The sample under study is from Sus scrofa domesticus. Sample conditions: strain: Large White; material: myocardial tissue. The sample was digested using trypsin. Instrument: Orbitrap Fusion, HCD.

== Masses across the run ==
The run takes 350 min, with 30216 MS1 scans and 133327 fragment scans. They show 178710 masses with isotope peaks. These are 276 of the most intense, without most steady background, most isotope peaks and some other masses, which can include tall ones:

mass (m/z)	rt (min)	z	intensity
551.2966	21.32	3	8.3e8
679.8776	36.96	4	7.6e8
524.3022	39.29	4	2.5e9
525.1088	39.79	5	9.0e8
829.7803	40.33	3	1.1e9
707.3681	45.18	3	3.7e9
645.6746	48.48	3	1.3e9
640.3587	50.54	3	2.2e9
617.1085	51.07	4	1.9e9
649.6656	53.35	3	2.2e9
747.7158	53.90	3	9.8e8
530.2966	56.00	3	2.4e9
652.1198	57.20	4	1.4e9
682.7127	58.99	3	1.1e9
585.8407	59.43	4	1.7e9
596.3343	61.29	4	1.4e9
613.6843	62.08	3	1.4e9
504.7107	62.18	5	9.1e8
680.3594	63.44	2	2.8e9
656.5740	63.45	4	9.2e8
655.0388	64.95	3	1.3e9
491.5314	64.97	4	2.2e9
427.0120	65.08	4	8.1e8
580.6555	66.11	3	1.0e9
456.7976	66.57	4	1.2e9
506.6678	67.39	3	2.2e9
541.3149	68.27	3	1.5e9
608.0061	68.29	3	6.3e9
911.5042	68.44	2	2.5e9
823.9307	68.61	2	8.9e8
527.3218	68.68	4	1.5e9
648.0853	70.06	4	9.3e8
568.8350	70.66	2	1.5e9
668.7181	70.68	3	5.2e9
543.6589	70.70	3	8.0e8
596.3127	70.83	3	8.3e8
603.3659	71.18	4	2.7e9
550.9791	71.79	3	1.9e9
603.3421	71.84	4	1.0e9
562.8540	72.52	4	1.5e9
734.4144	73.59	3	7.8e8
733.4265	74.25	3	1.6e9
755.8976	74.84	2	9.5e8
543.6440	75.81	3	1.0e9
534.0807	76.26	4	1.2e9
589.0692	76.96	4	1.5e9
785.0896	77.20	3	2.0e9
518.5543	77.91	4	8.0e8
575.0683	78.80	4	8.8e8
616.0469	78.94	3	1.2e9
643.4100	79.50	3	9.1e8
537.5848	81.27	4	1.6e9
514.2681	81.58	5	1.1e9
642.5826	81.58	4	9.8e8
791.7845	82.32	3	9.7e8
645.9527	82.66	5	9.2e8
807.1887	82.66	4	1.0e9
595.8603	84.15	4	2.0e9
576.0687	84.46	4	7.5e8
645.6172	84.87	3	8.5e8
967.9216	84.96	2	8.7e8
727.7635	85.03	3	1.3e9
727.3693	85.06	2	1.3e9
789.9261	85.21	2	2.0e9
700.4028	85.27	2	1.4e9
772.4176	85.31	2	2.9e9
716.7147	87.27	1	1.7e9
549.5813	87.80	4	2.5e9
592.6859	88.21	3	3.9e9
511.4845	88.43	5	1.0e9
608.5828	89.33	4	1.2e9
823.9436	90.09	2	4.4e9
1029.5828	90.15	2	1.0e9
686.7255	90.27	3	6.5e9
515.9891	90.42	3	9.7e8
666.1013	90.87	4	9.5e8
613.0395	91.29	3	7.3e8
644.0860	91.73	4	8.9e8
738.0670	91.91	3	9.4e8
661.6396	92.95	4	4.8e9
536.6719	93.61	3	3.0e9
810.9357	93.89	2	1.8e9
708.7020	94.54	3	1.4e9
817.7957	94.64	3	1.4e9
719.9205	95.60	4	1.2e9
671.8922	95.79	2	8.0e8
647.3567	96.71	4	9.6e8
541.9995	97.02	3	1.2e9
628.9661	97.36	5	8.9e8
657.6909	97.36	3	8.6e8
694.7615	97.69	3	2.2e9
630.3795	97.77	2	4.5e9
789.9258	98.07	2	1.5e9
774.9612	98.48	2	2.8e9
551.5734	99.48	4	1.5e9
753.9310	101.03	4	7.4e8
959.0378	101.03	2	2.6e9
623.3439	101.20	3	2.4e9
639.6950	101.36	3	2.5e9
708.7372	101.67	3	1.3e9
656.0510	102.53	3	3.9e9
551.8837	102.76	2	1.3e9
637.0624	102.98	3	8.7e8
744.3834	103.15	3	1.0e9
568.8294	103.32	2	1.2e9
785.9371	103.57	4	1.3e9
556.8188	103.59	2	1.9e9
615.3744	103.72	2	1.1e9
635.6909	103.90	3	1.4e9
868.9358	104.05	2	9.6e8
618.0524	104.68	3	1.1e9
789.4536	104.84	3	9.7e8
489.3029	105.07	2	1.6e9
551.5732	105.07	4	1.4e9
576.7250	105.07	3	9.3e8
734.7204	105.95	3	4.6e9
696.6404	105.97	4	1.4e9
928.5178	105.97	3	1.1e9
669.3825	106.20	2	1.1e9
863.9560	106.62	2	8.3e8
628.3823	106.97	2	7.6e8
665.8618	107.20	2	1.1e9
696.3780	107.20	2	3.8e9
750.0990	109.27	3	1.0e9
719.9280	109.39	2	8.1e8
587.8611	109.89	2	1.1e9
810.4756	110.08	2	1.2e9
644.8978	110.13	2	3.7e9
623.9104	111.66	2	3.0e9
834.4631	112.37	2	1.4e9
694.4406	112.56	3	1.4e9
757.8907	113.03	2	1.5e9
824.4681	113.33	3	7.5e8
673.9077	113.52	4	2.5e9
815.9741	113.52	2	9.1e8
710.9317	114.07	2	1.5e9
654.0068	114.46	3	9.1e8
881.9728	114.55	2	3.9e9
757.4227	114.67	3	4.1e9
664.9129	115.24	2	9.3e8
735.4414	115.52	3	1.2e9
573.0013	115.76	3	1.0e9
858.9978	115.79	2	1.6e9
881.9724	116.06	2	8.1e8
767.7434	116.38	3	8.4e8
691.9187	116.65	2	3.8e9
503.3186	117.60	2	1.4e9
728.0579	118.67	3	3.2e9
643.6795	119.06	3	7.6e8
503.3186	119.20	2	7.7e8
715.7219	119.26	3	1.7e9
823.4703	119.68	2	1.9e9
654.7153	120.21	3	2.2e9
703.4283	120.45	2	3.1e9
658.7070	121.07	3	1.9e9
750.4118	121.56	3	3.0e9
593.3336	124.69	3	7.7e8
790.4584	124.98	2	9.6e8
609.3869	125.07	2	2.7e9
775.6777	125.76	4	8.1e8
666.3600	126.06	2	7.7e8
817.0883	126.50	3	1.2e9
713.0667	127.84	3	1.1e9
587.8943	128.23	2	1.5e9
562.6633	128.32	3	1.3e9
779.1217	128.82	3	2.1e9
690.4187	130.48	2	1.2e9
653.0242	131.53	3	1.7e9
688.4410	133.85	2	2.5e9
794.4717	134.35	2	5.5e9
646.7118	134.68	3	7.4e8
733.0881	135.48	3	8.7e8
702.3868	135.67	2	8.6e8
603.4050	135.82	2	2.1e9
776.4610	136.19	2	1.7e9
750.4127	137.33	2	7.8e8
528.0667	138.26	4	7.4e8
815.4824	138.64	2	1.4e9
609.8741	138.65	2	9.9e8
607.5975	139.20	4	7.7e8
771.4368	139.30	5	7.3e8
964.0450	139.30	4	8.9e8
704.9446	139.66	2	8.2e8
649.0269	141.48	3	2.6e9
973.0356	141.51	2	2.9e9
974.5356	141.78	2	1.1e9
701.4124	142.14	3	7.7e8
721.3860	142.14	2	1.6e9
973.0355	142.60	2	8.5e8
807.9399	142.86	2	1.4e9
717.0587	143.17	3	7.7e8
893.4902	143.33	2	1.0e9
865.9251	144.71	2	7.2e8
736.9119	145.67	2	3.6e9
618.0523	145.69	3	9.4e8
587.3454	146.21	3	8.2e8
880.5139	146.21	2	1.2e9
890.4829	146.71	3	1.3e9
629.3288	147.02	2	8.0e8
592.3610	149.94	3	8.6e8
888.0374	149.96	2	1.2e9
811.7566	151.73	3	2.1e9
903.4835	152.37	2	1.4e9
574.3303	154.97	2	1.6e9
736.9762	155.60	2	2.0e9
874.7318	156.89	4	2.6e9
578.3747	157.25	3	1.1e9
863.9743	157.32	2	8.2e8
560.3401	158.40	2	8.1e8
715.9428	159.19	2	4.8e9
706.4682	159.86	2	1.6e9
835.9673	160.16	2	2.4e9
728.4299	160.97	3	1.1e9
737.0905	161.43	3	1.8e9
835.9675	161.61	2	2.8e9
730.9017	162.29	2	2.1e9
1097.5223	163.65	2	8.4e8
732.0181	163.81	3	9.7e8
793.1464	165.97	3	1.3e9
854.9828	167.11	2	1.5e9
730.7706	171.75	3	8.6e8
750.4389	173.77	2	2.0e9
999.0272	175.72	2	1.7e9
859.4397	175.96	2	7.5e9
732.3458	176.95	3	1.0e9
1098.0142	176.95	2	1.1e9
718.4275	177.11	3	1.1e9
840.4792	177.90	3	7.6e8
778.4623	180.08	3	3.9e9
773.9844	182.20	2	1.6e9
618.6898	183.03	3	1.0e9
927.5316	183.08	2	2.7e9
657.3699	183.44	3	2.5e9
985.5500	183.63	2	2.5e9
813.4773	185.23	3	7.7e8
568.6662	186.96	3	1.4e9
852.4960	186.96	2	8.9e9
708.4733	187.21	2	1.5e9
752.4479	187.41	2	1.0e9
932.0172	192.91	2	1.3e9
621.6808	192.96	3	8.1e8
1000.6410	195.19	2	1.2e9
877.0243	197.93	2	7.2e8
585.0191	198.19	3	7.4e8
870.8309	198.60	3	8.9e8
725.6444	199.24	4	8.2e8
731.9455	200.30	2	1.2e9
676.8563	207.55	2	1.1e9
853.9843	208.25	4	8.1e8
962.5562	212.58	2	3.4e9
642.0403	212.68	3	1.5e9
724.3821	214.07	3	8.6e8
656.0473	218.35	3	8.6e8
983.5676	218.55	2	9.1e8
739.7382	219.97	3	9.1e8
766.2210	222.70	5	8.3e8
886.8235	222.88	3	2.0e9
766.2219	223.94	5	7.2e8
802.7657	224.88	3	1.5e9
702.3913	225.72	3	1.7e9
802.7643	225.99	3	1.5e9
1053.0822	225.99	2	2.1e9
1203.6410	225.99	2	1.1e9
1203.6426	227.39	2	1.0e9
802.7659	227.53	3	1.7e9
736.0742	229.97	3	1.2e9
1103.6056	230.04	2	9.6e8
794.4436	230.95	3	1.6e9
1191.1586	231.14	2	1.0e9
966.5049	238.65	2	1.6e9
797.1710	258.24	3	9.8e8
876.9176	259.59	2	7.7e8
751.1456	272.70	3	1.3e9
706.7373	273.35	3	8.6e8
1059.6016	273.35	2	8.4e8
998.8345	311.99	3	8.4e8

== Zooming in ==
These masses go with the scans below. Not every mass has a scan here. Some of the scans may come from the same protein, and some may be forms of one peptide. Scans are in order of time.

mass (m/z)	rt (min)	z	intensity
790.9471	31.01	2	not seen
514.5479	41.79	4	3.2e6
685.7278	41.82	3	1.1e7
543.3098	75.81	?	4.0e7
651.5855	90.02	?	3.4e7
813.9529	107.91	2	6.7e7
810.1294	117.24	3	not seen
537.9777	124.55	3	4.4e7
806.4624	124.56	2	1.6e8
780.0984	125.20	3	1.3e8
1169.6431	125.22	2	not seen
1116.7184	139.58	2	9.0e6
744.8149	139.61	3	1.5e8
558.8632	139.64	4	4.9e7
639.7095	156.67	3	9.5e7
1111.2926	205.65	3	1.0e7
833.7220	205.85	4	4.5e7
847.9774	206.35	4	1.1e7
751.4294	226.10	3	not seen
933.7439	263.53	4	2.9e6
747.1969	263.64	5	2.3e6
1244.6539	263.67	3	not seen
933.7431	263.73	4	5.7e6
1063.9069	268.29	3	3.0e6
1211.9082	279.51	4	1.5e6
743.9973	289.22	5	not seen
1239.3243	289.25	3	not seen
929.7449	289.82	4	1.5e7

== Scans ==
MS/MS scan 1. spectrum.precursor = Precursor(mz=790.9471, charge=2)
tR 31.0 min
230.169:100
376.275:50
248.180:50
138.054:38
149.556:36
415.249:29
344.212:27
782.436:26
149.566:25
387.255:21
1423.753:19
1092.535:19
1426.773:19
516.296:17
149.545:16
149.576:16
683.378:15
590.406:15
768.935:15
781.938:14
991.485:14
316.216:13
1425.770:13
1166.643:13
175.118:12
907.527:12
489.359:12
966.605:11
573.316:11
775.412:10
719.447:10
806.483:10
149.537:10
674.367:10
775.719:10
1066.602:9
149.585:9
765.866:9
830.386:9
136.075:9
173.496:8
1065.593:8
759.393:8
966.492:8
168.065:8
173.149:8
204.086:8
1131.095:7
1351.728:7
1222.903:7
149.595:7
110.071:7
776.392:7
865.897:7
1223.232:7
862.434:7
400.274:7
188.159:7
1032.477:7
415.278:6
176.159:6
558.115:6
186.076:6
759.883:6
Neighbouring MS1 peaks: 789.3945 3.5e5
Potential peptides:
* [TMT6plex]-NATGTTSETIK[TMT6plex] [firm, 99%]
Annotated peaks: 376.275 = y1+, 489.359 = y2+, 590.406 = y3+, 719.447 = y4+, 806.483 = y5+, 907.527 = y6+, 1065.593 = y8+, 1166.643 = y9+, 344.212 = b1+, 415.249 = b2+, 516.296 = b3+, 573.316 = b4+, 674.367 = b5+, 775.412 = b6+, 991.485 = b8+, 1092.535 = b9+, 316.216 = a1+, 387.255 = a2+, 781.938 = parent-H2O++, 782.436 = parent-NH3++, 230.169 = intact tag, 1066.602 = y8+ isotope

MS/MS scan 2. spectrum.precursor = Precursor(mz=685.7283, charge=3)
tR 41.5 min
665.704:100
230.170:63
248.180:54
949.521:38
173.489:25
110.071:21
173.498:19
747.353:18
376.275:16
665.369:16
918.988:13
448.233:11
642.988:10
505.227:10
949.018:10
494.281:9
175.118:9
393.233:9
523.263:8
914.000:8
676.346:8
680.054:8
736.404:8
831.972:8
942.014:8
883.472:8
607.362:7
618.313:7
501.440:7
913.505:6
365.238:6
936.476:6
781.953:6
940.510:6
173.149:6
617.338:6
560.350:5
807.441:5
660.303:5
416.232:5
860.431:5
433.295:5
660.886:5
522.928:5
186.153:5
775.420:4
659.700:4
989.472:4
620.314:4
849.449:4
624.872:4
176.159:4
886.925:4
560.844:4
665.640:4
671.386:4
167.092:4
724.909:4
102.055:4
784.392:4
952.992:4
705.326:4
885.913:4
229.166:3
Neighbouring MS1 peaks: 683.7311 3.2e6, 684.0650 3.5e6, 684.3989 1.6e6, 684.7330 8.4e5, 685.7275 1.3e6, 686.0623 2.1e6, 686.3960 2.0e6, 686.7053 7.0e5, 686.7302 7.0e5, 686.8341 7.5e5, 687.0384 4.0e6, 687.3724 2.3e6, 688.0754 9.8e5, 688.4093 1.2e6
Potential peptides:
* [TMT6plex]-YTIEAENQSGK[TMT6plex]K[TMT6plex] [good, 90%]
Annotated peaks: 376.275 = y1+, 560.350 = y6++, 624.872 = y7++, 724.909 = y9++, 831.972 = y11++, 393.233 = b1+, 494.281 = b2+, 607.362 = b3+, 736.404 = b4+, 807.441 = b5+, 936.476 = b6+, 365.238 = a1+, 680.054 = parent-NH3+++, 102.055 = immonium E, 230.170 = intact tag

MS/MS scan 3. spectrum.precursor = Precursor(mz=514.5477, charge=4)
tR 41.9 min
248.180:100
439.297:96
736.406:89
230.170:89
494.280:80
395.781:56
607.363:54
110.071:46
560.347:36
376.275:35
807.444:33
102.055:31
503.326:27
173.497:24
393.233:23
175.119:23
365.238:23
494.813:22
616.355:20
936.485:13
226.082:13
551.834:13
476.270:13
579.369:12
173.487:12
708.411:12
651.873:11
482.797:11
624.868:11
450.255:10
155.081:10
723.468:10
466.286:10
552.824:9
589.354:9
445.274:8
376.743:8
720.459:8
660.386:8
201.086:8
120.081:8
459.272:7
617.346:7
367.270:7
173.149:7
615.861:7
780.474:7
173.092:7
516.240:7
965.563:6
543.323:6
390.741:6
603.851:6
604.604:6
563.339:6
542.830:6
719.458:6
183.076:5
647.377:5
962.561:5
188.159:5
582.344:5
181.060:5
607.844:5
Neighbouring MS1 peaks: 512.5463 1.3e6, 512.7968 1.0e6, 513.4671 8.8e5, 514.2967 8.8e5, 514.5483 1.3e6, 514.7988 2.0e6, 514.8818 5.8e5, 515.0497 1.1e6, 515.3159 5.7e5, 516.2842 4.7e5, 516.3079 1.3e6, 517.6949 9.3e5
The same neutral mass as scan 2, in a different charge state and at about the same time. Shared peaks include scan 2's b2+, b3+, b4+, b5+, b6+, y1+, y6++ and y7++.
Potential peptides:
* [TMT6plex]-YTIEAENQSGK[TMT6plex]K[TMT6plex] [firm, 99%]
Annotated peaks: 376.275 = y1+, 367.270 = y2++, 395.781 = y3++, 439.297 = y4++, 503.326 = y5++, 560.347 = y6++, 624.868 = y7++, 660.386 = y8++, 393.233 = b1+, 494.280 = b2+, 607.363 = b3+, 736.406 = b4+, 807.444 = b5+, 936.485 = b6+, 494.813 = y5-NH3++, 551.834 = y6-NH3++, 615.861 = y7-H2O++, 616.355 = y7-NH3++, 651.873 = y8-NH3++, 476.270 = b2-H2O+, 589.354 = b3-H2O+, 365.238 = a1+, 466.286 = a2+, 579.369 = a3+, 708.411 = a4+, 173.092 = EA-CO internal, 183.076 = EA-H2O internal, 201.086 = EA internal, 102.055 = immonium E, 230.170 = intact tag

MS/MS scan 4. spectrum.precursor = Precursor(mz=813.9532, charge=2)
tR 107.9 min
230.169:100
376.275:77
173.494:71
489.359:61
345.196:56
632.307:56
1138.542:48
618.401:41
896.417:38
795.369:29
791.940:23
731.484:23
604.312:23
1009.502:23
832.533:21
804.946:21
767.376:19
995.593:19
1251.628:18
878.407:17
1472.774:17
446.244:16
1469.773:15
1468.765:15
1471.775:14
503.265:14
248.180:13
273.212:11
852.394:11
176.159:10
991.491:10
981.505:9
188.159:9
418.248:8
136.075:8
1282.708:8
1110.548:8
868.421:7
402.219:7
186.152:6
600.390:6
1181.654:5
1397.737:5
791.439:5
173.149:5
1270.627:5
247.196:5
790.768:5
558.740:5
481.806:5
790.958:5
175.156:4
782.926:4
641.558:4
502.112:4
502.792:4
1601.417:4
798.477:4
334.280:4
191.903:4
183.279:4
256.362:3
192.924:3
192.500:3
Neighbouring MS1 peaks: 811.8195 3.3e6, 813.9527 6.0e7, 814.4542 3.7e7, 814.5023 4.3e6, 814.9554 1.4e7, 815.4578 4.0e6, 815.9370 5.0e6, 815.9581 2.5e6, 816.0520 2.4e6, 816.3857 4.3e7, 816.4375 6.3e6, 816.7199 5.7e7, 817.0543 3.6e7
Potential peptides:
* [TMT6plex]-DTGEYTLELK[TMT6plex] [firm, 99%]
Annotated peaks: 376.275 = y1+, 489.359 = y2+, 618.401 = y3+, 731.484 = y4+, 832.533 = y5+, 995.593 = y6+, 1181.654 = y8+, 1282.708 = y9+, 345.196 = b1+, 446.244 = b2+, 503.265 = b3+, 632.307 = b4+, 795.369 = b5+, 896.417 = b6+, 1009.502 = b7+, 1138.542 = b8+, 1251.628 = b9+, 600.390 = y3-H2O+, 878.407 = b6-H2O+, 991.491 = b7-H2O+, 418.248 = a2+, 604.312 = a4+, 767.376 = a5+, 868.421 = a6+, 981.505 = a7+, 1110.548 = a8+, 804.946 = parent-H2O++, 136.075 = immonium Y, 230.169 = intact tag

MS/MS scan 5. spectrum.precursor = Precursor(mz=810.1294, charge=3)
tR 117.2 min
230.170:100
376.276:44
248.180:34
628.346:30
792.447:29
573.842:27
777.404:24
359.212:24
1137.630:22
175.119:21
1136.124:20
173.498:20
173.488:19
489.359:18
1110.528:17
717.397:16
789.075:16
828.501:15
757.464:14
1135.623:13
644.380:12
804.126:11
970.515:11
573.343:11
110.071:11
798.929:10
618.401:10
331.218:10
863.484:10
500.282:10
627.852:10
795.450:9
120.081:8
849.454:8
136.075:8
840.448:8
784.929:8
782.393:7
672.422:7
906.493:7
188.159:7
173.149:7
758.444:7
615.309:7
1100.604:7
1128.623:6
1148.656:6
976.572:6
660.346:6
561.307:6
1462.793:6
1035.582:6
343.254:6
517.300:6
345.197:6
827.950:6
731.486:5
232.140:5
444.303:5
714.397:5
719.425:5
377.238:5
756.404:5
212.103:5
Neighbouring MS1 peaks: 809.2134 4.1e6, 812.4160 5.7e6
Compared with scan 4, the neutral mass is about 801.47 Da heavier. The peaks in common include that scan's y1+, y2+, y3+ and y4+.
Potential peptides:
* [TMT6plex]-ETTIK[TMT6plex]DTGEYTLELK[TMT6plex] [firm, 99%]
Annotated peaks: 376.276 = y1+, 489.359 = y2+, 618.401 = y3+, 731.486 = y4+, 1035.582 = y14++, 359.212 = b1+, 561.307 = b3+, 573.842 = b6++, 717.397 = b9++, 798.929 = b10++, 849.454 = b11++, 970.515 = b13++, 840.448 = b11-H2O++, 331.218 = a1+, 804.126 = parent-H2O+++, 136.075 = immonium Y, 230.170 = intact tag

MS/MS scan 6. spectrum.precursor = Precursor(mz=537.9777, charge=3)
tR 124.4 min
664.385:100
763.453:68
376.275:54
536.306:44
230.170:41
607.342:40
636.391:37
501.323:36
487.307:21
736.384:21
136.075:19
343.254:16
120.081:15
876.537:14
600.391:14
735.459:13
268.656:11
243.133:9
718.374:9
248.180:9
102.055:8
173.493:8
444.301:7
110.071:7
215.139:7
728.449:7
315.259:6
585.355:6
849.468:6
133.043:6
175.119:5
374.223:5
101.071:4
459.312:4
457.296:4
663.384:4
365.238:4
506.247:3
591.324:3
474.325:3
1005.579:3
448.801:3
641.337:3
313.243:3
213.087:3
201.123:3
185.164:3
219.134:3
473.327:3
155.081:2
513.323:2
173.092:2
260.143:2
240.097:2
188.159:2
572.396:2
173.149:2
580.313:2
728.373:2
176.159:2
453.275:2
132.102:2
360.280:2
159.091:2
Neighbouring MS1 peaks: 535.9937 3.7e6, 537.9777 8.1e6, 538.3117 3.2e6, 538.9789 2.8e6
Potential peptides:
* [TMT6plex]-LTGYVLEAC[Carbamidomethyl]K[TMT6plex] [firm, 99%]
Annotated peaks: 376.275 = y1+, 536.306 = y2+, 268.656 = y2++, 607.342 = y3+, 736.384 = y4+, 849.468 = y5+, 343.254 = b1+, 444.301 = b2+, 501.323 = b3+, 664.385 = b4+, 763.453 = b5+, 876.537 = b6+, 1005.579 = b7+, 260.143 = y2-NH3++, 718.374 = y4-H2O+, 315.259 = a1+, 473.327 = a3+, 636.391 = a4+, 735.459 = a5+, 215.139 = LE-CO internal, 243.133 = LE internal, 102.055 = immonium E, 133.043 = immonium C(cam), 136.075 = immonium Y, 230.170 = intact tag

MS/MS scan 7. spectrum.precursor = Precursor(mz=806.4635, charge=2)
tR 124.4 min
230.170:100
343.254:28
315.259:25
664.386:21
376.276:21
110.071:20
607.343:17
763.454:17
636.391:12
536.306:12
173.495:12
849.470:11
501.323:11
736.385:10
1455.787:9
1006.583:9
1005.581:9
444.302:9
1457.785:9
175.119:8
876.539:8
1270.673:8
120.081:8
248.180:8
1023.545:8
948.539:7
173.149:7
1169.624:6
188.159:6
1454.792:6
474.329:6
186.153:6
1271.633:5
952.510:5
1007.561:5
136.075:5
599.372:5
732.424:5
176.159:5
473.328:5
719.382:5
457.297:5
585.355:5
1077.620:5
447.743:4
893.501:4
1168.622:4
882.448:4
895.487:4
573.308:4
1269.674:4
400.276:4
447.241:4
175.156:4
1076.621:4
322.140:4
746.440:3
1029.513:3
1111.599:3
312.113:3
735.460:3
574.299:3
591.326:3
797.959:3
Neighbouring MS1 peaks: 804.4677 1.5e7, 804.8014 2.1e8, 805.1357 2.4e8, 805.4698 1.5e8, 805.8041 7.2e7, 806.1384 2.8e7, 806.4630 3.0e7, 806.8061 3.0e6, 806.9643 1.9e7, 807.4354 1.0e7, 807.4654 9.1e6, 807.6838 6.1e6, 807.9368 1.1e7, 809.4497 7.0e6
Same neutral mass as scan 6, at another charge and at about the same time. The peaks in common include scan 6's b5+, b6+, b7+, y1+, y2+, y3+, y4+ and y5+.
Potential peptides:
* [TMT6plex]-LTGYVLEAC[Carbamidomethyl]K[TMT6plex] [firm, 99%]
Annotated peaks: 376.276 = y1+, 536.306 = y2+, 607.343 = y3+, 736.385 = y4+, 849.470 = y5+, 948.539 = y6+, 1111.599 = y7+, 1168.622 = y8+, 1269.674 = y9+, 343.254 = b1+, 444.302 = b2+, 501.323 = b3+, 664.386 = b4+, 763.454 = b5+, 876.539 = b6+, 1005.581 = b7+, 1076.621 = b8+, 315.259 = a1+, 473.328 = a3+, 636.391 = a4+, 735.460 = a5+, 322.140 = TGY internal, 136.075 = immonium Y, 230.170 = intact tag, 1006.583 = b7+ isotope, 1077.620 = b8+ isotope, 1169.624 = y8+ isotope
Probable co-eluting peptide: [TMT6plex]-INQFYGAPTAFR (2+), giving 175.119 = y1+, 457.297 = b2+, 585.355 = b3+, 591.326 = y5+, 719.382 = y7+, 732.424 = b4+, 882.448 = y8+, 895.487 = b5+, 952.510 = b6+, 1023.545 = b7+, 1029.513 = y9+

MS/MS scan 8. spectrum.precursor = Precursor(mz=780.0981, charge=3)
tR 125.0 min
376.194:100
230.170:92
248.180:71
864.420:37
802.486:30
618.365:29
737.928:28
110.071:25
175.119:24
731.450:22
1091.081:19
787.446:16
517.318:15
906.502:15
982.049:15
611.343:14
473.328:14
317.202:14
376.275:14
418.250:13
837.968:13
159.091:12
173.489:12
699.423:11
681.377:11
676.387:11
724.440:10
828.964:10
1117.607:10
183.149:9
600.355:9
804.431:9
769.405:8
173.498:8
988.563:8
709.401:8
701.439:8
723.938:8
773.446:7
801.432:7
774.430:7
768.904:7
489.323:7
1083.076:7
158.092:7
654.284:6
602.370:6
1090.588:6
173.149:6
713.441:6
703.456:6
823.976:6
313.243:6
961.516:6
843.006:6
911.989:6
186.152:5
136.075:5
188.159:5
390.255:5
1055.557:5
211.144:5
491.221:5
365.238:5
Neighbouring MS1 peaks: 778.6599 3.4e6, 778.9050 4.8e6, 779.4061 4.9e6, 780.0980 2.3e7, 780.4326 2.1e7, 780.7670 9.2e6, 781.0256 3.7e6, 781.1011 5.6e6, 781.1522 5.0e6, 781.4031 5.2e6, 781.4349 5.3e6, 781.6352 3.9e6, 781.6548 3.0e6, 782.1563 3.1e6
Potential peptides:
* [TMT6plex]-STVTLAWEK[TMT6plex]PLYDGGSR [firm, 99%]
Annotated peaks: 175.119 = y1+, 376.194 = y4+, 491.221 = y5+, 654.284 = y6+, 864.420 = y8+, 611.343 = y9++, 768.904 = y11++, 317.202 = b1+, 418.250 = b2+, 517.318 = b3+, 618.365 = b4+, 731.450 = b5+, 802.486 = b6+, 988.563 = b7+, 1117.607 = b8+, 843.006 = b11++, 982.049 = b13++, 158.092 = y1-NH3+, 600.355 = b4-H2O+, 713.441 = b5-H2O+, 390.255 = a2+, 489.323 = a3+, 703.456 = a5+, 774.430 = parent-NH3+++, 183.149 = PL-CO internal, 211.144 = PL internal, 136.075 = immonium Y, 159.091 = immonium W, 230.170 = intact tag, 769.405 = y11++ isotope

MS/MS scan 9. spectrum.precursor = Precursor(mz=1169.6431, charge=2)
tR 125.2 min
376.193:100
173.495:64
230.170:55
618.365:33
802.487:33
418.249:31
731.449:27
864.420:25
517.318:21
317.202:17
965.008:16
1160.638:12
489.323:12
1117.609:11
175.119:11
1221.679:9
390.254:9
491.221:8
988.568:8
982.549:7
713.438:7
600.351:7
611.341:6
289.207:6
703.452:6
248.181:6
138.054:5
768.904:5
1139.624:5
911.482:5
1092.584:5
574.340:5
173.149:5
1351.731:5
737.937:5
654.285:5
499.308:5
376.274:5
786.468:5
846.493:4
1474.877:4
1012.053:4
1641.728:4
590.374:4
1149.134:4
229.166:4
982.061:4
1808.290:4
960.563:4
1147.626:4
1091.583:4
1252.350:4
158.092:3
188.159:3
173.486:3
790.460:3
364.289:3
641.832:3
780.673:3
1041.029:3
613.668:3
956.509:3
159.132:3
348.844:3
The same neutral mass as scan 8, at another charge and at about the same time. The peaks in common include scan 8's b8+, y1+, y4+, y5+, y6+, y8+, y9++ and y11++.
Potential peptides:
* [TMT6plex]-STVTLAWEK[TMT6plex]PLYDGGSR [firm, 99%]
Annotated peaks: 175.119 = y1+, 376.193 = y4+, 491.221 = y5+, 654.285 = y6+, 864.420 = y8+, 1221.679 = y9+, 611.341 = y9++, 768.904 = y11++, 911.482 = y14++, 317.202 = b1+, 418.249 = b2+, 517.318 = b3+, 618.365 = b4+, 731.449 = b5+, 802.487 = b6+, 988.568 = b7+, 1117.609 = b8+, 1474.877 = b9+, 737.937 = b9++, 786.468 = b10++, 158.092 = y1-NH3+, 499.308 = b3-H2O+, 600.351 = b4-H2O+, 713.438 = b5-H2O+, 289.207 = a1+, 390.254 = a2+, 489.323 = a3+, 590.374 = a4+, 703.452 = a5+, 1160.638 = parent-H2O++, 230.170 = intact tag

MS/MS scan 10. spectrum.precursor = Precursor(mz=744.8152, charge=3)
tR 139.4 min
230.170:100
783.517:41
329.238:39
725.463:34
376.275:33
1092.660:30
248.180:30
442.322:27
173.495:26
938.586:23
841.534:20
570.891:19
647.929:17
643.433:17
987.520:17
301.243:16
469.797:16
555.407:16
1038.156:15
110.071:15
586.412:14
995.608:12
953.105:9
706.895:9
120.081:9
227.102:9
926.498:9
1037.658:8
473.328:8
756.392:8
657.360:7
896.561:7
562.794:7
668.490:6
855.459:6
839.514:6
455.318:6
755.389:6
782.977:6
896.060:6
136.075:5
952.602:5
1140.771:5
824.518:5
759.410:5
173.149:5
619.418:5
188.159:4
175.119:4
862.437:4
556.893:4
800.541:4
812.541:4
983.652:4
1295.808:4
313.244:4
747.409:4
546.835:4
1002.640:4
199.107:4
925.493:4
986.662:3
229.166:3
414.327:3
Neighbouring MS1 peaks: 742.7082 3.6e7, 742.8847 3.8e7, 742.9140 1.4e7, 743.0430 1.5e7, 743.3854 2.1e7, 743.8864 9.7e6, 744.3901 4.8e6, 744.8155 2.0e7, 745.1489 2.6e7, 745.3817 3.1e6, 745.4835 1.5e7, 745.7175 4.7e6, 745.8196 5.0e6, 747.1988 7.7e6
Potential peptides:
* [TMT6plex]-VIILDK[TMT6plex]PGPPTGPIK[TMT6plex] [firm, 99%]
Annotated peaks: 376.275 = y1+, 586.412 = y3+, 643.433 = y4+, 841.534 = y6+, 938.586 = y7+, 469.797 = y7++, 995.608 = y8+, 1092.660 = y9+, 546.835 = y9++, 725.463 = y10++, 782.977 = y11++, 839.514 = y12++, 896.060 = y13++, 952.602 = y14++, 329.238 = b1+, 442.322 = b2+, 555.407 = b3+, 668.490 = b4+, 783.517 = b5+, 1140.771 = b6+, 570.891 = b6++, 619.418 = b7++, 647.929 = b8++, 301.243 = a1+, 414.327 = a2+, 199.107 = PT internal, 455.318 = K[TMT6plex]P internal, 230.170 = intact tag, 896.561 = y13++ isotope, 953.105 = y14++ isotope

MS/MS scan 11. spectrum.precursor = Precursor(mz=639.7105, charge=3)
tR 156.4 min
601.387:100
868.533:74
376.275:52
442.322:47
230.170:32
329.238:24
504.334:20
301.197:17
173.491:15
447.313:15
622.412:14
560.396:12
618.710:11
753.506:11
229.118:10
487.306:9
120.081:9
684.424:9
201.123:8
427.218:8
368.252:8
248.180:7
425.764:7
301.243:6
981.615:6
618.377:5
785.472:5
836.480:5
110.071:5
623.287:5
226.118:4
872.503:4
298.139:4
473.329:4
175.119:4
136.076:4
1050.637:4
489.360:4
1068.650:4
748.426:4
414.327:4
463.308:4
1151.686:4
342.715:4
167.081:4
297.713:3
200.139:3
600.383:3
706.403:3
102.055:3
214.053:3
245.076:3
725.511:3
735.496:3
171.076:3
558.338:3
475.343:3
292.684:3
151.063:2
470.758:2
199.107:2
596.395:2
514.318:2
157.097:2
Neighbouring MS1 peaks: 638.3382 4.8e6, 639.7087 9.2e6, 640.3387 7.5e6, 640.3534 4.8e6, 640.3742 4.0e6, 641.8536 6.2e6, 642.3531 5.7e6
Potential peptides:
* [TMT6plex]-VLPTIDLSTM[Oxidation]PQK[TMT6plex] [firm, 99%]
Annotated peaks: 376.275 = y1+, 504.334 = y2+, 601.387 = y3+, 301.197 = y3++, 748.426 = y4+, 329.238 = b1+, 442.322 = b2+, 753.506 = b5+, 868.533 = b6+, 981.615 = b7+, 1068.650 = b8+, 487.306 = y2-NH3+, 292.684 = y3-NH3++, 684.424 = y4-CH4SO+, 785.472 = y5-CH4SO+, 872.503 = y6-CH4SO+, 622.412 = b4-H2O+, 735.496 = b5-H2O+, 1050.637 = b8-H2O+, 1151.686 = b9-H2O+, 301.243 = a1+, 414.327 = a2+, 725.511 = a5+, 618.377 = parent-CH4SO+++, 199.107 = PT internal, 201.123 = LS internal, 226.118 = PQ internal, 229.118 = ID internal, 427.218 = PTID internal, 230.170 = intact tag, 618.710 = parent-CH4SO+++ isotope

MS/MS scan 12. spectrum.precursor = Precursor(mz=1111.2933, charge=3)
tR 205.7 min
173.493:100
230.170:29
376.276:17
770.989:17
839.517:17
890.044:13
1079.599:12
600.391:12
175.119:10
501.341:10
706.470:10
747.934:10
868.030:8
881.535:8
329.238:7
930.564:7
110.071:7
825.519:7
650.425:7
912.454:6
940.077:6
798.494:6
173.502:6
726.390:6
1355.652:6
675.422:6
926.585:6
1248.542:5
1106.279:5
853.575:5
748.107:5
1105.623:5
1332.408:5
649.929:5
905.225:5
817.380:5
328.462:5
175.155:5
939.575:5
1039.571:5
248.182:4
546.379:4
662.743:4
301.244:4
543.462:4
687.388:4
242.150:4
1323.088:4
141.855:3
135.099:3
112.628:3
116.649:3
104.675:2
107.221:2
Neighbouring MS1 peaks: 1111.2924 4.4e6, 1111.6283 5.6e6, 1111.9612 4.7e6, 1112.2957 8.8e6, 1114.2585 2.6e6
Potential peptides:
* [TMT6plex]-VTTLK[TMT6plex]PTVLEHTVVSLNEGEQYLFR [firm, 99%]
Annotated peaks: 175.119 = y1+, 726.390 = y5+, 912.454 = y7+, 1355.652 = y11+, 329.238 = b1+, 501.341 = b5++, 600.391 = b7++, 649.929 = b8++, 706.470 = b9++, 770.989 = b10++, 839.517 = b11++, 890.044 = b12++, 939.575 = b13++, 881.535 = b12-NH3++, 930.564 = b13-H2O++, 301.244 = a1+, 1105.623 = parent-NH3+++, 110.071 = immonium H, 230.170 = intact tag, 650.425 = b8++ isotope, 940.077 = b13++ isotope

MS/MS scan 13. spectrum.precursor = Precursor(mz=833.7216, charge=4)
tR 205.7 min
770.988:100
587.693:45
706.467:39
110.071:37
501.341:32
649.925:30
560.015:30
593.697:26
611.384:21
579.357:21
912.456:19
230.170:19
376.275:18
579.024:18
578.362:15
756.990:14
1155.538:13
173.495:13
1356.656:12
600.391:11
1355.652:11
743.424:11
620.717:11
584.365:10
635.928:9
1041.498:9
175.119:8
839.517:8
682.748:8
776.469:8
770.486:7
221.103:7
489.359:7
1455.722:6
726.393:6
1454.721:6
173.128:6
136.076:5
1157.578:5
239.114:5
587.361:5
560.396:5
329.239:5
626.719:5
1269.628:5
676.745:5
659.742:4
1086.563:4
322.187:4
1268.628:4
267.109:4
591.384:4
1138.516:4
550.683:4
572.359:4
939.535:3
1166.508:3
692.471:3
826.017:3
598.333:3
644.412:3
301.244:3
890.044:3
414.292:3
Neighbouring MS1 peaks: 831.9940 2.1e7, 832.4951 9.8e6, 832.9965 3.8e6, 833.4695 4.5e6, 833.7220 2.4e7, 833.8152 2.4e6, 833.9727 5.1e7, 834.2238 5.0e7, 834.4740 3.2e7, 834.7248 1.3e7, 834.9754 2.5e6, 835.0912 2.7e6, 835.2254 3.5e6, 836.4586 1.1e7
The same neutral mass as scan 12, at another charge and at about the same time. Shared peaks include scan 12's b9++, b10++, b11++, b12++, y1+, y5+, y7+ and y11+.
Potential peptides:
* [TMT6plex]-VTTLK[TMT6plex]PTVLEHTVVSLNEGEQYLFR [firm, 99%]
Annotated peaks: 175.119 = y1+, 322.187 = y2+, 598.333 = y4+, 726.393 = y5+, 912.456 = y7+, 1041.498 = y8+, 1155.538 = y9+, 1268.628 = y10+, 1355.652 = y11+, 1454.721 = y12+, 329.239 = b1+, 644.412 = b4+, 501.341 = b5++, 600.391 = b7++, 649.925 = b8++, 706.467 = b9++, 770.988 = b10++, 839.517 = b11++, 560.015 = b11+++, 890.044 = b12++, 593.697 = b12+++, 626.719 = b13+++, 659.742 = b14+++, 1138.516 = y9-NH3+, 1157.578 = y20-NH3++, 591.384 = b7-H2O++, 301.244 = a1+, 221.103 = HT-H2O internal, 239.114 = HT internal, 267.109 = EH internal, 110.071 = immonium H, 136.076 = immonium Y, 230.170 = intact tag, 1269.628 = y10+ isotope, 1356.656 = y11+ isotope, 1455.722 = y12+ isotope

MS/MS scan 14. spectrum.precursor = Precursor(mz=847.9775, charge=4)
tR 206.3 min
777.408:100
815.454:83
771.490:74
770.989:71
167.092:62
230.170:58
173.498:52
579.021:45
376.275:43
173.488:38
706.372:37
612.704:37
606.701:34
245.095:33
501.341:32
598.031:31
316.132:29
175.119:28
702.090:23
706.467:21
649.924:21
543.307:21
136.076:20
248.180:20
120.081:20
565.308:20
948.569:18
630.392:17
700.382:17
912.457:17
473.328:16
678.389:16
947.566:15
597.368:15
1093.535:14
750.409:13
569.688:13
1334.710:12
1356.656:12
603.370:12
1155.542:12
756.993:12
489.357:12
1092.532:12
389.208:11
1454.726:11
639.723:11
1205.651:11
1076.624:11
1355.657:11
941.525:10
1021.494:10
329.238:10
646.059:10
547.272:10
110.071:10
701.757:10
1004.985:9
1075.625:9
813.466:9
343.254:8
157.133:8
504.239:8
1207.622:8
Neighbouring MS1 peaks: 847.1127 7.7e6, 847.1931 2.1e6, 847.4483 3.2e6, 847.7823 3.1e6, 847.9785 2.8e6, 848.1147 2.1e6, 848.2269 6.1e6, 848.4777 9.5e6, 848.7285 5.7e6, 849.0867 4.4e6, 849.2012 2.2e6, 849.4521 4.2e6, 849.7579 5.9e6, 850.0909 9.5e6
Against scan 12, this peptide measures about 57.02 Da heavier. Shared peaks include that scan's b1+, b5++, b8++, b9++, b10++, y1+, y7+ and y11+.
Potential peptides:
* [TMT6plex]-VTTLK[TMT6plex]PTVLEH[Carbamidomethyl]TVVSLNEGEQYLFR [fair, 70%]
Annotated peaks: 175.119 = y1+, 912.457 = y7+, 1155.542 = y9+, 1355.657 = y11+, 1454.726 = y12+, 777.408 = y13++, 329.238 = b1+, 501.341 = b5++, 649.924 = b8++, 706.467 = b9++, 770.989 = b10++, 579.021 = b11+++, 612.704 = b12+++, 110.071 = immonium H, 120.081 = immonium F, 136.076 = immonium Y, 230.170 = intact tag, 771.490 = b10++ isotope, 1356.656 = y11+ isotope

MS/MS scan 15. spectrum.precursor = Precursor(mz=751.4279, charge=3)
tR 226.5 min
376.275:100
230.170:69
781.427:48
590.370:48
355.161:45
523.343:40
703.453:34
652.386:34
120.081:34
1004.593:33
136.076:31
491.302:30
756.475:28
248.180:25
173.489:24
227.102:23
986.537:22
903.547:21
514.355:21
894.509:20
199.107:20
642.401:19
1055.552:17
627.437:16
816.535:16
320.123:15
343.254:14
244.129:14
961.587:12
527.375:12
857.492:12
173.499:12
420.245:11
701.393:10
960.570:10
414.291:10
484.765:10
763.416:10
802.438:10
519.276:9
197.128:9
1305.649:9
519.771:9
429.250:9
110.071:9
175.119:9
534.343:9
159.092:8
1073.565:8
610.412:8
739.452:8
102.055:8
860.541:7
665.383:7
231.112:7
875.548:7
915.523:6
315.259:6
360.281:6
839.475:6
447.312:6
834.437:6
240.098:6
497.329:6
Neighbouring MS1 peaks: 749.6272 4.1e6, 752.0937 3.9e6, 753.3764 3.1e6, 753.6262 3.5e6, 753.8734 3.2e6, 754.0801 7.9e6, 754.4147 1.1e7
Potential peptides:
* [TMT6plex]-AIIDNTESYSLLIVDK[TMT6plex] [firm, 98%]
Annotated peaks: 376.275 = y1+, 491.302 = y2+, 590.370 = y3+, 703.453 = y4+, 816.535 = y5+, 414.291 = b2+, 527.375 = b3+, 642.401 = b4+, 857.492 = b6+, 986.537 = b7+, 1073.565 = b8+, 839.475 = b6-H2O+, 1055.552 = b8-H2O+, 1305.649 = b10-H2O+, 102.055 = immonium E, 136.076 = immonium Y, 230.170 = intact tag

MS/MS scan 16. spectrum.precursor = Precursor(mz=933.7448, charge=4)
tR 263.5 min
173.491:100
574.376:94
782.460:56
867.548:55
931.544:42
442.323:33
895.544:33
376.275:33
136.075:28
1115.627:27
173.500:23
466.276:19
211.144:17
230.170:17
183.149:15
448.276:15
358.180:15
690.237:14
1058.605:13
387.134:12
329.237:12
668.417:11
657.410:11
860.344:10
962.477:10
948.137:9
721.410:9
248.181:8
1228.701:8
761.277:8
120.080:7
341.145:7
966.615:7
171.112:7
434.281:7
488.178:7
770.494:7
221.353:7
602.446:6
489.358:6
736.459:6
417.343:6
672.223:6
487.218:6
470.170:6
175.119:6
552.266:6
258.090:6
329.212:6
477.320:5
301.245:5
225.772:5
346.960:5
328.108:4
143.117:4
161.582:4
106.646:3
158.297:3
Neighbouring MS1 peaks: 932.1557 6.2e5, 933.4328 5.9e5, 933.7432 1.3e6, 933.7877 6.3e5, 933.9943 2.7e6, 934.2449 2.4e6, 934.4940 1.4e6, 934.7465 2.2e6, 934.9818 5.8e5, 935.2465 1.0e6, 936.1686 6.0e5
Potential peptides:
* [TMT6plex]-VLPENIYGIGEPC[Carbamidomethyl]ETSDAVLVSEVPLM[Oxidation]PTK[TMT6plex] [good, 90%]
Annotated peaks: 376.275 = y1+, 477.320 = y2+, 574.376 = y3+, 721.410 = y4+, 931.544 = y6+, 466.276 = y6++, 329.237 = b1+, 442.323 = b2+, 668.417 = b4+, 782.460 = b5+, 895.544 = b6+, 1058.605 = b7+, 1115.627 = b8+, 1228.701 = b9+, 657.410 = y4-CH4SO+, 770.494 = y5-CH4SO+, 966.615 = y7-CH4SO+, 301.245 = a1+, 867.548 = a6+, 143.117 = GI-CO internal, 171.112 = GI internal, 183.149 = LP-CO internal, 211.144 = LP internal, 258.090 = PC[Carbamidomethyl] internal, 341.145 = PEN internal, 358.180 = PLM[Oxidation] internal, 387.134 = EPC[Carbamidomethyl] internal, 488.178 = PC[Carbamidomethyl]ET internal, 690.237 = PC[Carbamidomethyl]ETSD internal, 136.075 = immonium Y, 230.170 = intact tag

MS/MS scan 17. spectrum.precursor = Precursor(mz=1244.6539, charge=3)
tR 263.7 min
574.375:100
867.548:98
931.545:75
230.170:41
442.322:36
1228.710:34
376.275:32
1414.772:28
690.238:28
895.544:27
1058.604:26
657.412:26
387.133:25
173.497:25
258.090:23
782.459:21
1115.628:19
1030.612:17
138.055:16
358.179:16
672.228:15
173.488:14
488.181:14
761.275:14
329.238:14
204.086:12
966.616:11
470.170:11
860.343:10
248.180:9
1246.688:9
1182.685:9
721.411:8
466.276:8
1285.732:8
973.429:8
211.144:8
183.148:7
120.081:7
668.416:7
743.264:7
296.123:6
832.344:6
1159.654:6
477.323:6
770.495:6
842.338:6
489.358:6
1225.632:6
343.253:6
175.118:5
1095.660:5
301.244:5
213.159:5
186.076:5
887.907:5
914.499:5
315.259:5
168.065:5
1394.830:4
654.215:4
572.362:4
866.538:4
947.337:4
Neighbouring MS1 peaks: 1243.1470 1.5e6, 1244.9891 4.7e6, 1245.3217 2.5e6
Same neutral mass as scan 16, at another charge and at about the same time. Recurring here: that scan's b8+, b9+, y1+, y2+, y3+, y4+, y6+ and y6++.
Potential peptides:
* [TMT6plex]-VLPENIYGIGEPC[Carbamidomethyl]ETSDAVLVSEVPLM[Oxidation]PTK[TMT6plex] [firm, 99%]
Annotated peaks: 376.275 = y1+, 477.323 = y2+, 574.375 = y3+, 721.411 = y4+, 931.545 = y6+, 466.276 = y6++, 1030.612 = y7+, 1159.654 = y8+, 1246.688 = y9+, 329.238 = b1+, 442.322 = b2+, 668.416 = b4+, 782.459 = b5+, 895.544 = b6+, 1058.604 = b7+, 1115.628 = b8+, 1228.710 = b9+, 1285.732 = b10+, 1414.772 = b11+, 657.412 = y4-CH4SO+, 770.495 = y5-CH4SO+, 966.616 = y7-CH4SO+, 1095.660 = y8-CH4SO+, 1182.685 = y9-CH4SO+, 301.244 = a1+, 867.548 = a6+, 183.148 = LP-CO internal, 211.144 = LP internal, 213.159 = VL internal, 258.090 = PC[Carbamidomethyl] internal, 358.179 = PLM[Oxidation] internal, 387.133 = EPC[Carbamidomethyl] internal, 488.181 = PC[Carbamidomethyl]ET internal, 690.238 = PC[Carbamidomethyl]ETSD internal, 230.170 = intact tag

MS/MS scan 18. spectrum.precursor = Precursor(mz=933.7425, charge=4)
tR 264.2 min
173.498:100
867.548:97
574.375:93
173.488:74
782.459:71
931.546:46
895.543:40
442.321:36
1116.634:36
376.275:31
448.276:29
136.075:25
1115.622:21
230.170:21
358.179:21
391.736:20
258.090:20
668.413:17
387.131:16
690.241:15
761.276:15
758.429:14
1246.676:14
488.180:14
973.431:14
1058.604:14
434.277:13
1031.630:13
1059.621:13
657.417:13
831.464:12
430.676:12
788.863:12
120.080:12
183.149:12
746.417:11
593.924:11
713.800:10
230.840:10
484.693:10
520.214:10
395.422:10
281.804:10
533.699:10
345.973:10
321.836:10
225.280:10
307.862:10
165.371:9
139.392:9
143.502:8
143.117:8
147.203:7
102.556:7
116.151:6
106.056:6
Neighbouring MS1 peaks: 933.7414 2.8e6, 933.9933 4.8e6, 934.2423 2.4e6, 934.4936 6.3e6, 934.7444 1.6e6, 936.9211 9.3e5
The same neutral mass as scan 17, at another charge and at about the same time. The peaks in common include that scan's b4+, b5+, b6+, b7+, b8+, y1+, y3+ and y6+.
Potential peptides:
* [TMT6plex]-VLPENIYGIGEPC[Carbamidomethyl]ETSDAVLVSEVPLM[Oxidation]PTK[TMT6plex] [good, 90%]
Annotated peaks: 376.275 = y1+, 574.375 = y3+, 931.546 = y6+, 442.321 = b2+, 668.413 = b4+, 782.459 = b5+, 895.543 = b6+, 1058.604 = b7+, 1115.622 = b8+, 867.548 = a6+, 358.179 = PLM[Oxidation] internal, 387.131 = EPC[Carbamidomethyl] internal, 488.180 = PC[Carbamidomethyl]ET internal, 690.241 = PC[Carbamidomethyl]ETSD internal, 136.075 = immonium Y, 230.170 = intact tag

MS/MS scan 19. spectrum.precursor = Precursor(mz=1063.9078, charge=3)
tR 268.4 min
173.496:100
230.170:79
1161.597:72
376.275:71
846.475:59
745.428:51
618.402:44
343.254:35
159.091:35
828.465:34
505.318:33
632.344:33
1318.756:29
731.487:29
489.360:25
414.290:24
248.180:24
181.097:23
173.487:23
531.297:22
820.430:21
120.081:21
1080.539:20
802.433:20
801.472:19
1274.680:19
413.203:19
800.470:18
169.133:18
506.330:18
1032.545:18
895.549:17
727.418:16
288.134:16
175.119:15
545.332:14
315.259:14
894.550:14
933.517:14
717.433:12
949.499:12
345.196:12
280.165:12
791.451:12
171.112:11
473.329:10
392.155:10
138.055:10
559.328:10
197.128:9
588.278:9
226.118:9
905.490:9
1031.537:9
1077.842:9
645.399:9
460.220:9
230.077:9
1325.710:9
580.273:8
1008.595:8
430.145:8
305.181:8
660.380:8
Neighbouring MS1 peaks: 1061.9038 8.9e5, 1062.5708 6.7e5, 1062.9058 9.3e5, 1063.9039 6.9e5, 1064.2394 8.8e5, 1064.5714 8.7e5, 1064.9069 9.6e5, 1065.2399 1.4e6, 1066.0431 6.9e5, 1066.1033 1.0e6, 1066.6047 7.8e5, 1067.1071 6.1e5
Potential peptides:
* [TMT6plex]-DSVTITWEIPTVDGGAPVNNYIIEK[TMT6plex] [firm, 99%]
Annotated peaks: 376.275 = y1+, 505.318 = y2+, 618.402 = y3+, 731.487 = y4+, 894.550 = y5+, 1008.595 = y6+, 1318.756 = y9+, 345.196 = b1+, 531.297 = b3+, 632.344 = b4+, 745.428 = b5+, 846.475 = b6+, 1032.545 = b7+, 1161.597 = b8+, 1274.680 = b9+, 727.418 = b5-H2O+, 828.465 = b6-H2O+, 717.433 = a5+, 169.133 = PV-CO internal, 197.128 = PV internal, 226.118 = GAP internal, 230.077 = DGG internal, 288.134 = TW internal, 392.155 = NNY internal, 413.203 = PTVD internal, 588.278 = PVNNY internal, 159.091 = immonium W, 230.170 = intact tag
Probable co-eluting peptide: [TMT6plex]-LAMQEFMILPVGASSFR (2+), giving 175.119 = y1+, 414.290 = b2+, 545.332 = b3+, 802.433 = b5+, 820.430 = y8+, 933.517 = y9+, 949.499 = b6+, 1080.539 = b7+

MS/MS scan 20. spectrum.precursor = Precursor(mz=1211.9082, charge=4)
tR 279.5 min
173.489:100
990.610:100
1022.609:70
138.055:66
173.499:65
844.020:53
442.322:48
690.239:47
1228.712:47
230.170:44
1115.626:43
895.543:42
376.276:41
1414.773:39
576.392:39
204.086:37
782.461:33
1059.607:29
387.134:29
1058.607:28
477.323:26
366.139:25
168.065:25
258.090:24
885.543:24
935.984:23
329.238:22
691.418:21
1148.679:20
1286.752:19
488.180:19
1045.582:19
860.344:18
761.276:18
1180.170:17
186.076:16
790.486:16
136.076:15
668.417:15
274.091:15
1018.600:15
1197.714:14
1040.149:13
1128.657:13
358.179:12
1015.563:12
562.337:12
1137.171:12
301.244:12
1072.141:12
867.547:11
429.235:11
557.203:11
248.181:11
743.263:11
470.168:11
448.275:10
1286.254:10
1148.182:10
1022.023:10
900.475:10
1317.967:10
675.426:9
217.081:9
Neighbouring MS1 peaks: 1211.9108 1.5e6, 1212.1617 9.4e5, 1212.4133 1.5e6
Against scan 16, this peptide measures about 1112.65 Da heavier. The peaks in common include that scan's b4+, b5+, b6+, b7+, b8+, b9+, y1+ and y2+. Shifted by that mass, divided by the ion's charge: that scan's y6++ to 1022.609 (y14++ here).
Potential peptides:
* [TMT6plex]-VLPENIYGIGEPC[Carbamidomethyl]ETSDAVLVSEVPLM[Oxidation]PTK[TMT6plex]LEVVDVTK[TMT6plex] [firm, 99%]
Annotated peaks: 376.276 = y1+, 477.323 = y2+, 576.392 = y3+, 691.418 = y4+, 790.486 = y5+, 1018.600 = y7+, 844.020 = y11++, 1022.609 = y14++, 1072.141 = y15++, 1180.170 = y17++, 1286.254 = y19++, 329.238 = b1+, 442.322 = b2+, 668.417 = b4+, 782.461 = b5+, 895.543 = b6+, 1058.607 = b7+, 1115.626 = b8+, 1228.712 = b9+, 1414.773 = b11+, 990.610 = y14-CH4SO++, 1040.149 = y15-CH4SO++, 1148.182 = y17-CH4SO++, 301.244 = a1+, 867.547 = a6+, 217.081 = SE internal, 258.090 = PC[Carbamidomethyl] internal, 358.179 = PLM[Oxidation] internal, 387.134 = EPC[Carbamidomethyl] internal, 429.235 = LVSE internal, 488.180 = PC[Carbamidomethyl]ET internal, 690.239 = PC[Carbamidomethyl]ETSD internal, 136.076 = immonium Y, 230.170 = intact tag, 1059.607 = b7+ isotope, 1148.679 = y17-CH4SO++ isotope, 1286.752 = y19++ isotope

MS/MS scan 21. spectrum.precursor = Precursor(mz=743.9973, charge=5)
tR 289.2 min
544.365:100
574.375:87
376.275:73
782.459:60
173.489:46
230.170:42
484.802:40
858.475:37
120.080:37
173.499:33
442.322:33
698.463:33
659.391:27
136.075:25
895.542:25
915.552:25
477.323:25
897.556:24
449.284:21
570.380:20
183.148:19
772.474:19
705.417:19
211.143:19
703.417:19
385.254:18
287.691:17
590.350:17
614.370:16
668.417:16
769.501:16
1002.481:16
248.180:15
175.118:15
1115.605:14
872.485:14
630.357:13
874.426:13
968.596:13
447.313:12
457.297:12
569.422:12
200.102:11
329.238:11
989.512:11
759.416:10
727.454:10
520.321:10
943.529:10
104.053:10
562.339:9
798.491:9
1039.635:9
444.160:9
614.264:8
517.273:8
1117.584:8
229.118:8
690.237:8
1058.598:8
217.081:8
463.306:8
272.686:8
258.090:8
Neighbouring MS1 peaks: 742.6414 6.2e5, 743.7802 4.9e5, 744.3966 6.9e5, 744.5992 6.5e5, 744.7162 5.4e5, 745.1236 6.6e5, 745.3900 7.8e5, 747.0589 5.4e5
Relative to scan 17, the neutral mass is about 15.99 Da lighter. Recurring here: that scan's b2+, b4+, b5+, b6+, b7+, y1+, y2+ and y3+. Shifted by that mass: that scan's y4+ to 705.417, y6+ to 915.552.
Potential peptides:
* [TMT6plex]-VLPENIYGIGEPC[Carbamidomethyl]ETSDAVLVSEVPLMPTK[TMT6plex] [good, 90%]
Annotated peaks: 376.275 = y1+, 477.323 = y2+, 574.375 = y3+, 287.691 = y3++, 705.417 = y4+, 915.552 = y6+, 329.238 = b1+, 442.322 = b2+, 668.417 = b4+, 782.459 = b5+, 895.542 = b6+, 1058.598 = b7+, 690.237 = PC[Carbamidomethyl]ETSD internal, 104.053 = immonium M, 136.075 = immonium Y, 230.170 = intact tag

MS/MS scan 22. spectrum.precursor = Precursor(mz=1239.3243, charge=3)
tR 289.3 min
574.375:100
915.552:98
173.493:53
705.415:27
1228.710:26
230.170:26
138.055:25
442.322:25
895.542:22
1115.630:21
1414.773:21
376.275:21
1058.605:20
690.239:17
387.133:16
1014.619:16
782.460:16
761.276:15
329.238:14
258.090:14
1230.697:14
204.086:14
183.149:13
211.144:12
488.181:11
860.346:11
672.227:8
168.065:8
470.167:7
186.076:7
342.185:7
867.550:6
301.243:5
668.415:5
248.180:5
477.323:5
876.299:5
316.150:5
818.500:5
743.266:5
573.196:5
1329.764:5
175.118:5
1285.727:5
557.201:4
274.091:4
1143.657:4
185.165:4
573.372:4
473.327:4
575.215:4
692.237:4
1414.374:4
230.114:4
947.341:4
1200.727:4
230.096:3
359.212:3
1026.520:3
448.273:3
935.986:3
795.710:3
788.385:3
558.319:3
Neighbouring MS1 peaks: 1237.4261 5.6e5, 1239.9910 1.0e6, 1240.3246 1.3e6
The same neutral mass as scan 21, at another charge and at about the same time. The peaks in common include that scan's b5+, b6+, b7+, y1+, y2+, y3+, y4+ and y6+.
Potential peptides:
* [TMT6plex]-VLPENIYGIGEPC[Carbamidomethyl]ETSDAVLVSEVPLMPTK[TMT6plex] [firm, 99%]
Annotated peaks: 376.275 = y1+, 477.323 = y2+, 574.375 = y3+, 705.415 = y4+, 818.500 = y5+, 915.552 = y6+, 1014.619 = y7+, 1143.657 = y8+, 1230.697 = y9+, 1329.764 = y10+, 329.238 = b1+, 442.322 = b2+, 668.415 = b4+, 782.460 = b5+, 895.542 = b6+, 1058.605 = b7+, 1115.630 = b8+, 1228.710 = b9+, 1285.727 = b10+, 1414.773 = b11+, 301.243 = a1+, 867.550 = a6+, 183.149 = LP-CO internal, 211.144 = LP internal, 230.096 = PC[Carbamidomethyl]-CO internal, 258.090 = PC[Carbamidomethyl] internal, 316.150 = VSE internal, 342.185 = PLM internal, 387.133 = EPC[Carbamidomethyl] internal, 488.181 = PC[Carbamidomethyl]ET internal, 575.215 = PC[Carbamidomethyl]ETS internal, 690.239 = PC[Carbamidomethyl]ETSD internal, 230.170 = intact tag

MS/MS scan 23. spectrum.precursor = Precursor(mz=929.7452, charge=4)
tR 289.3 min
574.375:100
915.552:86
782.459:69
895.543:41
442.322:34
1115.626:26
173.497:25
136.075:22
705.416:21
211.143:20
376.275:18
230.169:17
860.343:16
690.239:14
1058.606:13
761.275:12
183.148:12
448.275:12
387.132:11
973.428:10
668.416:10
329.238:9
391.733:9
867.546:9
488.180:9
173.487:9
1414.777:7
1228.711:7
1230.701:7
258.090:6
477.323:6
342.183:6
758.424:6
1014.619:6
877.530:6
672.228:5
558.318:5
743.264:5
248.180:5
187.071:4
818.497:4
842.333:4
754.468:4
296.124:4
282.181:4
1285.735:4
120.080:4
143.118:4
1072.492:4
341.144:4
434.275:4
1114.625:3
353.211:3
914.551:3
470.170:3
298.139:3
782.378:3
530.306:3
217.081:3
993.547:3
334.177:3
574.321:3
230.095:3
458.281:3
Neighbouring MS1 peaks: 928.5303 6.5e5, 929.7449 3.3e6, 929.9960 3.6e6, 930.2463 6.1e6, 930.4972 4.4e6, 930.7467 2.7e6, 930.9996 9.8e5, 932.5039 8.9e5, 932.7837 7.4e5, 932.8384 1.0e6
Same neutral mass as scan 22, at another charge and at about the same time. Shared peaks include scan 22's y1+, y2+, y3+, y4+, y5+, y6+, y7+ and y9+.
Potential peptides:
* [TMT6plex]-VLPENIYGIGEPC[Carbamidomethyl]ETSDAVLVSEVPLMPTK[TMT6plex] [firm, 99%]
Annotated peaks: 376.275 = y1+, 477.323 = y2+, 574.375 = y3+, 705.416 = y4+, 353.211 = y4++, 818.497 = y5+, 915.552 = y6+, 458.281 = y6++, 1014.619 = y7+, 1230.701 = y9+, 329.238 = b1+, 442.322 = b2+, 668.416 = b4+, 782.459 = b5+, 895.543 = b6+, 1058.606 = b7+, 1115.626 = b8+, 1228.711 = b9+, 1285.735 = b10+, 1414.777 = b11+, 877.530 = b6-H2O+, 754.468 = a5+, 867.546 = a6+, 183.148 = LP-CO internal, 187.071 = GE internal, 211.143 = LP internal, 217.081 = SE internal, 230.095 = PC[Carbamidomethyl]-CO internal, 258.090 = PC[Carbamidomethyl] internal, 334.177 = IYG internal, 341.144 = PEN internal, 342.183 = PLM internal, 387.132 = EPC[Carbamidomethyl] internal, 488.180 = PC[Carbamidomethyl]ET internal, 690.239 = PC[Carbamidomethyl]ETSD internal, 136.075 = immonium Y, 230.169 = intact tag

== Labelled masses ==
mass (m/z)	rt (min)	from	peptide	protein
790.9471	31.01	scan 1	[TMT6plex]-NATGTTSETIK[TMT6plex]	Titin (A0A8D1CN76)
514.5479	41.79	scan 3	[TMT6plex]-YTIEAENQSGK[TMT6plex]K[TMT6plex]	Titin (A0A8D1CN76)
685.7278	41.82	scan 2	[TMT6plex]-YTIEAENQSGK[TMT6plex]K[TMT6plex]	Titin (A0A8D1CN76)
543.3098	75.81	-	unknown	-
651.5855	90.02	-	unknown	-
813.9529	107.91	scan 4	[TMT6plex]-DTGEYTLELK[TMT6plex]	Titin (A0A8D1CN76)
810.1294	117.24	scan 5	[TMT6plex]-ETTIK[TMT6plex]DTGEYTLELK[TMT6plex]	Titin (A0A8D1CN76)
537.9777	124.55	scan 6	[TMT6plex]-LTGYVLEAC[Carbamidomethyl]K[TMT6plex]	Titin (A0A8D1CN76)
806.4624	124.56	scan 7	[TMT6plex]-LTGYVLEAC[Carbamidomethyl]K[TMT6plex]	Titin (A0A8D1CN76)
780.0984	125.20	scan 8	[TMT6plex]-STVTLAWEK[TMT6plex]PLYDGGSR	Titin (A0A8D1CN76)
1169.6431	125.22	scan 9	[TMT6plex]-STVTLAWEK[TMT6plex]PLYDGGSR	Titin (A0A8D1CN76)
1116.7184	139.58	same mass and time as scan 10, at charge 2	[TMT6plex]-VIILDK[TMT6plex]PGPPTGPIK[TMT6plex]	Titin (A0A8D1CN76)
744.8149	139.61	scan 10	[TMT6plex]-VIILDK[TMT6plex]PGPPTGPIK[TMT6plex]	Titin (A0A8D1CN76)
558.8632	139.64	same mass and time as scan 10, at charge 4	[TMT6plex]-VIILDK[TMT6plex]PGPPTGPIK[TMT6plex]	Titin (A0A8D1CN76)
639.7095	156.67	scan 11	[TMT6plex]-VLPTIDLSTM[Oxidation]PQK[TMT6plex]	Titin (A0A8D1CN76)
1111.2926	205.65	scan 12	[TMT6plex]-VTTLK[TMT6plex]PTVLEHTVVSLNEGEQYLFR	Titin (A0A8D1CN76)
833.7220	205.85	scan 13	[TMT6plex]-VTTLK[TMT6plex]PTVLEHTVVSLNEGEQYLFR	Titin (A0A8D1CN76)
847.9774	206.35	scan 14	[TMT6plex]-VTTLK[TMT6plex]PTVLEH[Carbamidomethyl]TVVSLNEGEQYLFR (uncertain)	Titin (A0A8D1CN76), if the peptide is right
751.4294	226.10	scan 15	[TMT6plex]-AIIDNTESYSLLIVDK[TMT6plex]	Titin (A0A8D1CN76)
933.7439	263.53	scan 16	[TMT6plex]-VLPENIYGIGEPC[Carbamidomethyl]ETSDAVLVSEVPLM[Oxidation]PTK[TMT6plex]	Titin (A0A8D1CN76)
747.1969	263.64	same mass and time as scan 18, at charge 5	[TMT6plex]-VLPENIYGIGEPC[Carbamidomethyl]ETSDAVLVSEVPLM[Oxidation]PTK[TMT6plex]	Titin (A0A8D1CN76)
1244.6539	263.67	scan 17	[TMT6plex]-VLPENIYGIGEPC[Carbamidomethyl]ETSDAVLVSEVPLM[Oxidation]PTK[TMT6plex]	Titin (A0A8D1CN76)
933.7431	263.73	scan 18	[TMT6plex]-VLPENIYGIGEPC[Carbamidomethyl]ETSDAVLVSEVPLM[Oxidation]PTK[TMT6plex]	Titin (A0A8D1CN76)
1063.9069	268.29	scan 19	[TMT6plex]-DSVTITWEIPTVDGGAPVNNYIIEK[TMT6plex]	Titin (A0A8D1CN76)
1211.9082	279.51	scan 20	[TMT6plex]-VLPENIYGIGEPC[Carbamidomethyl]ETSDAVLVSEVPLM[Oxidation]PTK[TMT6plex]LEVVDVTK[TMT6plex]	Titin (A0A8D1CN76)
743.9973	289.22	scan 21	[TMT6plex]-VLPENIYGIGEPC[Carbamidomethyl]ETSDAVLVSEVPLMPTK[TMT6plex]	Titin (A0A8D1CN76)
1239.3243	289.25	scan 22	[TMT6plex]-VLPENIYGIGEPC[Carbamidomethyl]ETSDAVLVSEVPLMPTK[TMT6plex]	Titin (A0A8D1CN76)
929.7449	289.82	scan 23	[TMT6plex]-VLPENIYGIGEPC[Carbamidomethyl]ETSDAVLVSEVPLMPTK[TMT6plex]	Titin (A0A8D1CN76)

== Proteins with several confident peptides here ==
- Scans 1, 2, 3, 4, 5, 6, 7, 8, 9, 10, 11, 12, 13, 15, 16, 17, 18, 19, 20, 21, 22 and 23: 13 peptides of Titin (A0A8D1CN76). These scans cover residues 23088-23103, 23112-23123, 23149-23173, 23208-23272, 23281-23305, 23331-23343 and 23397-23437 of its 27023 residues. Scan 14 may belong here too.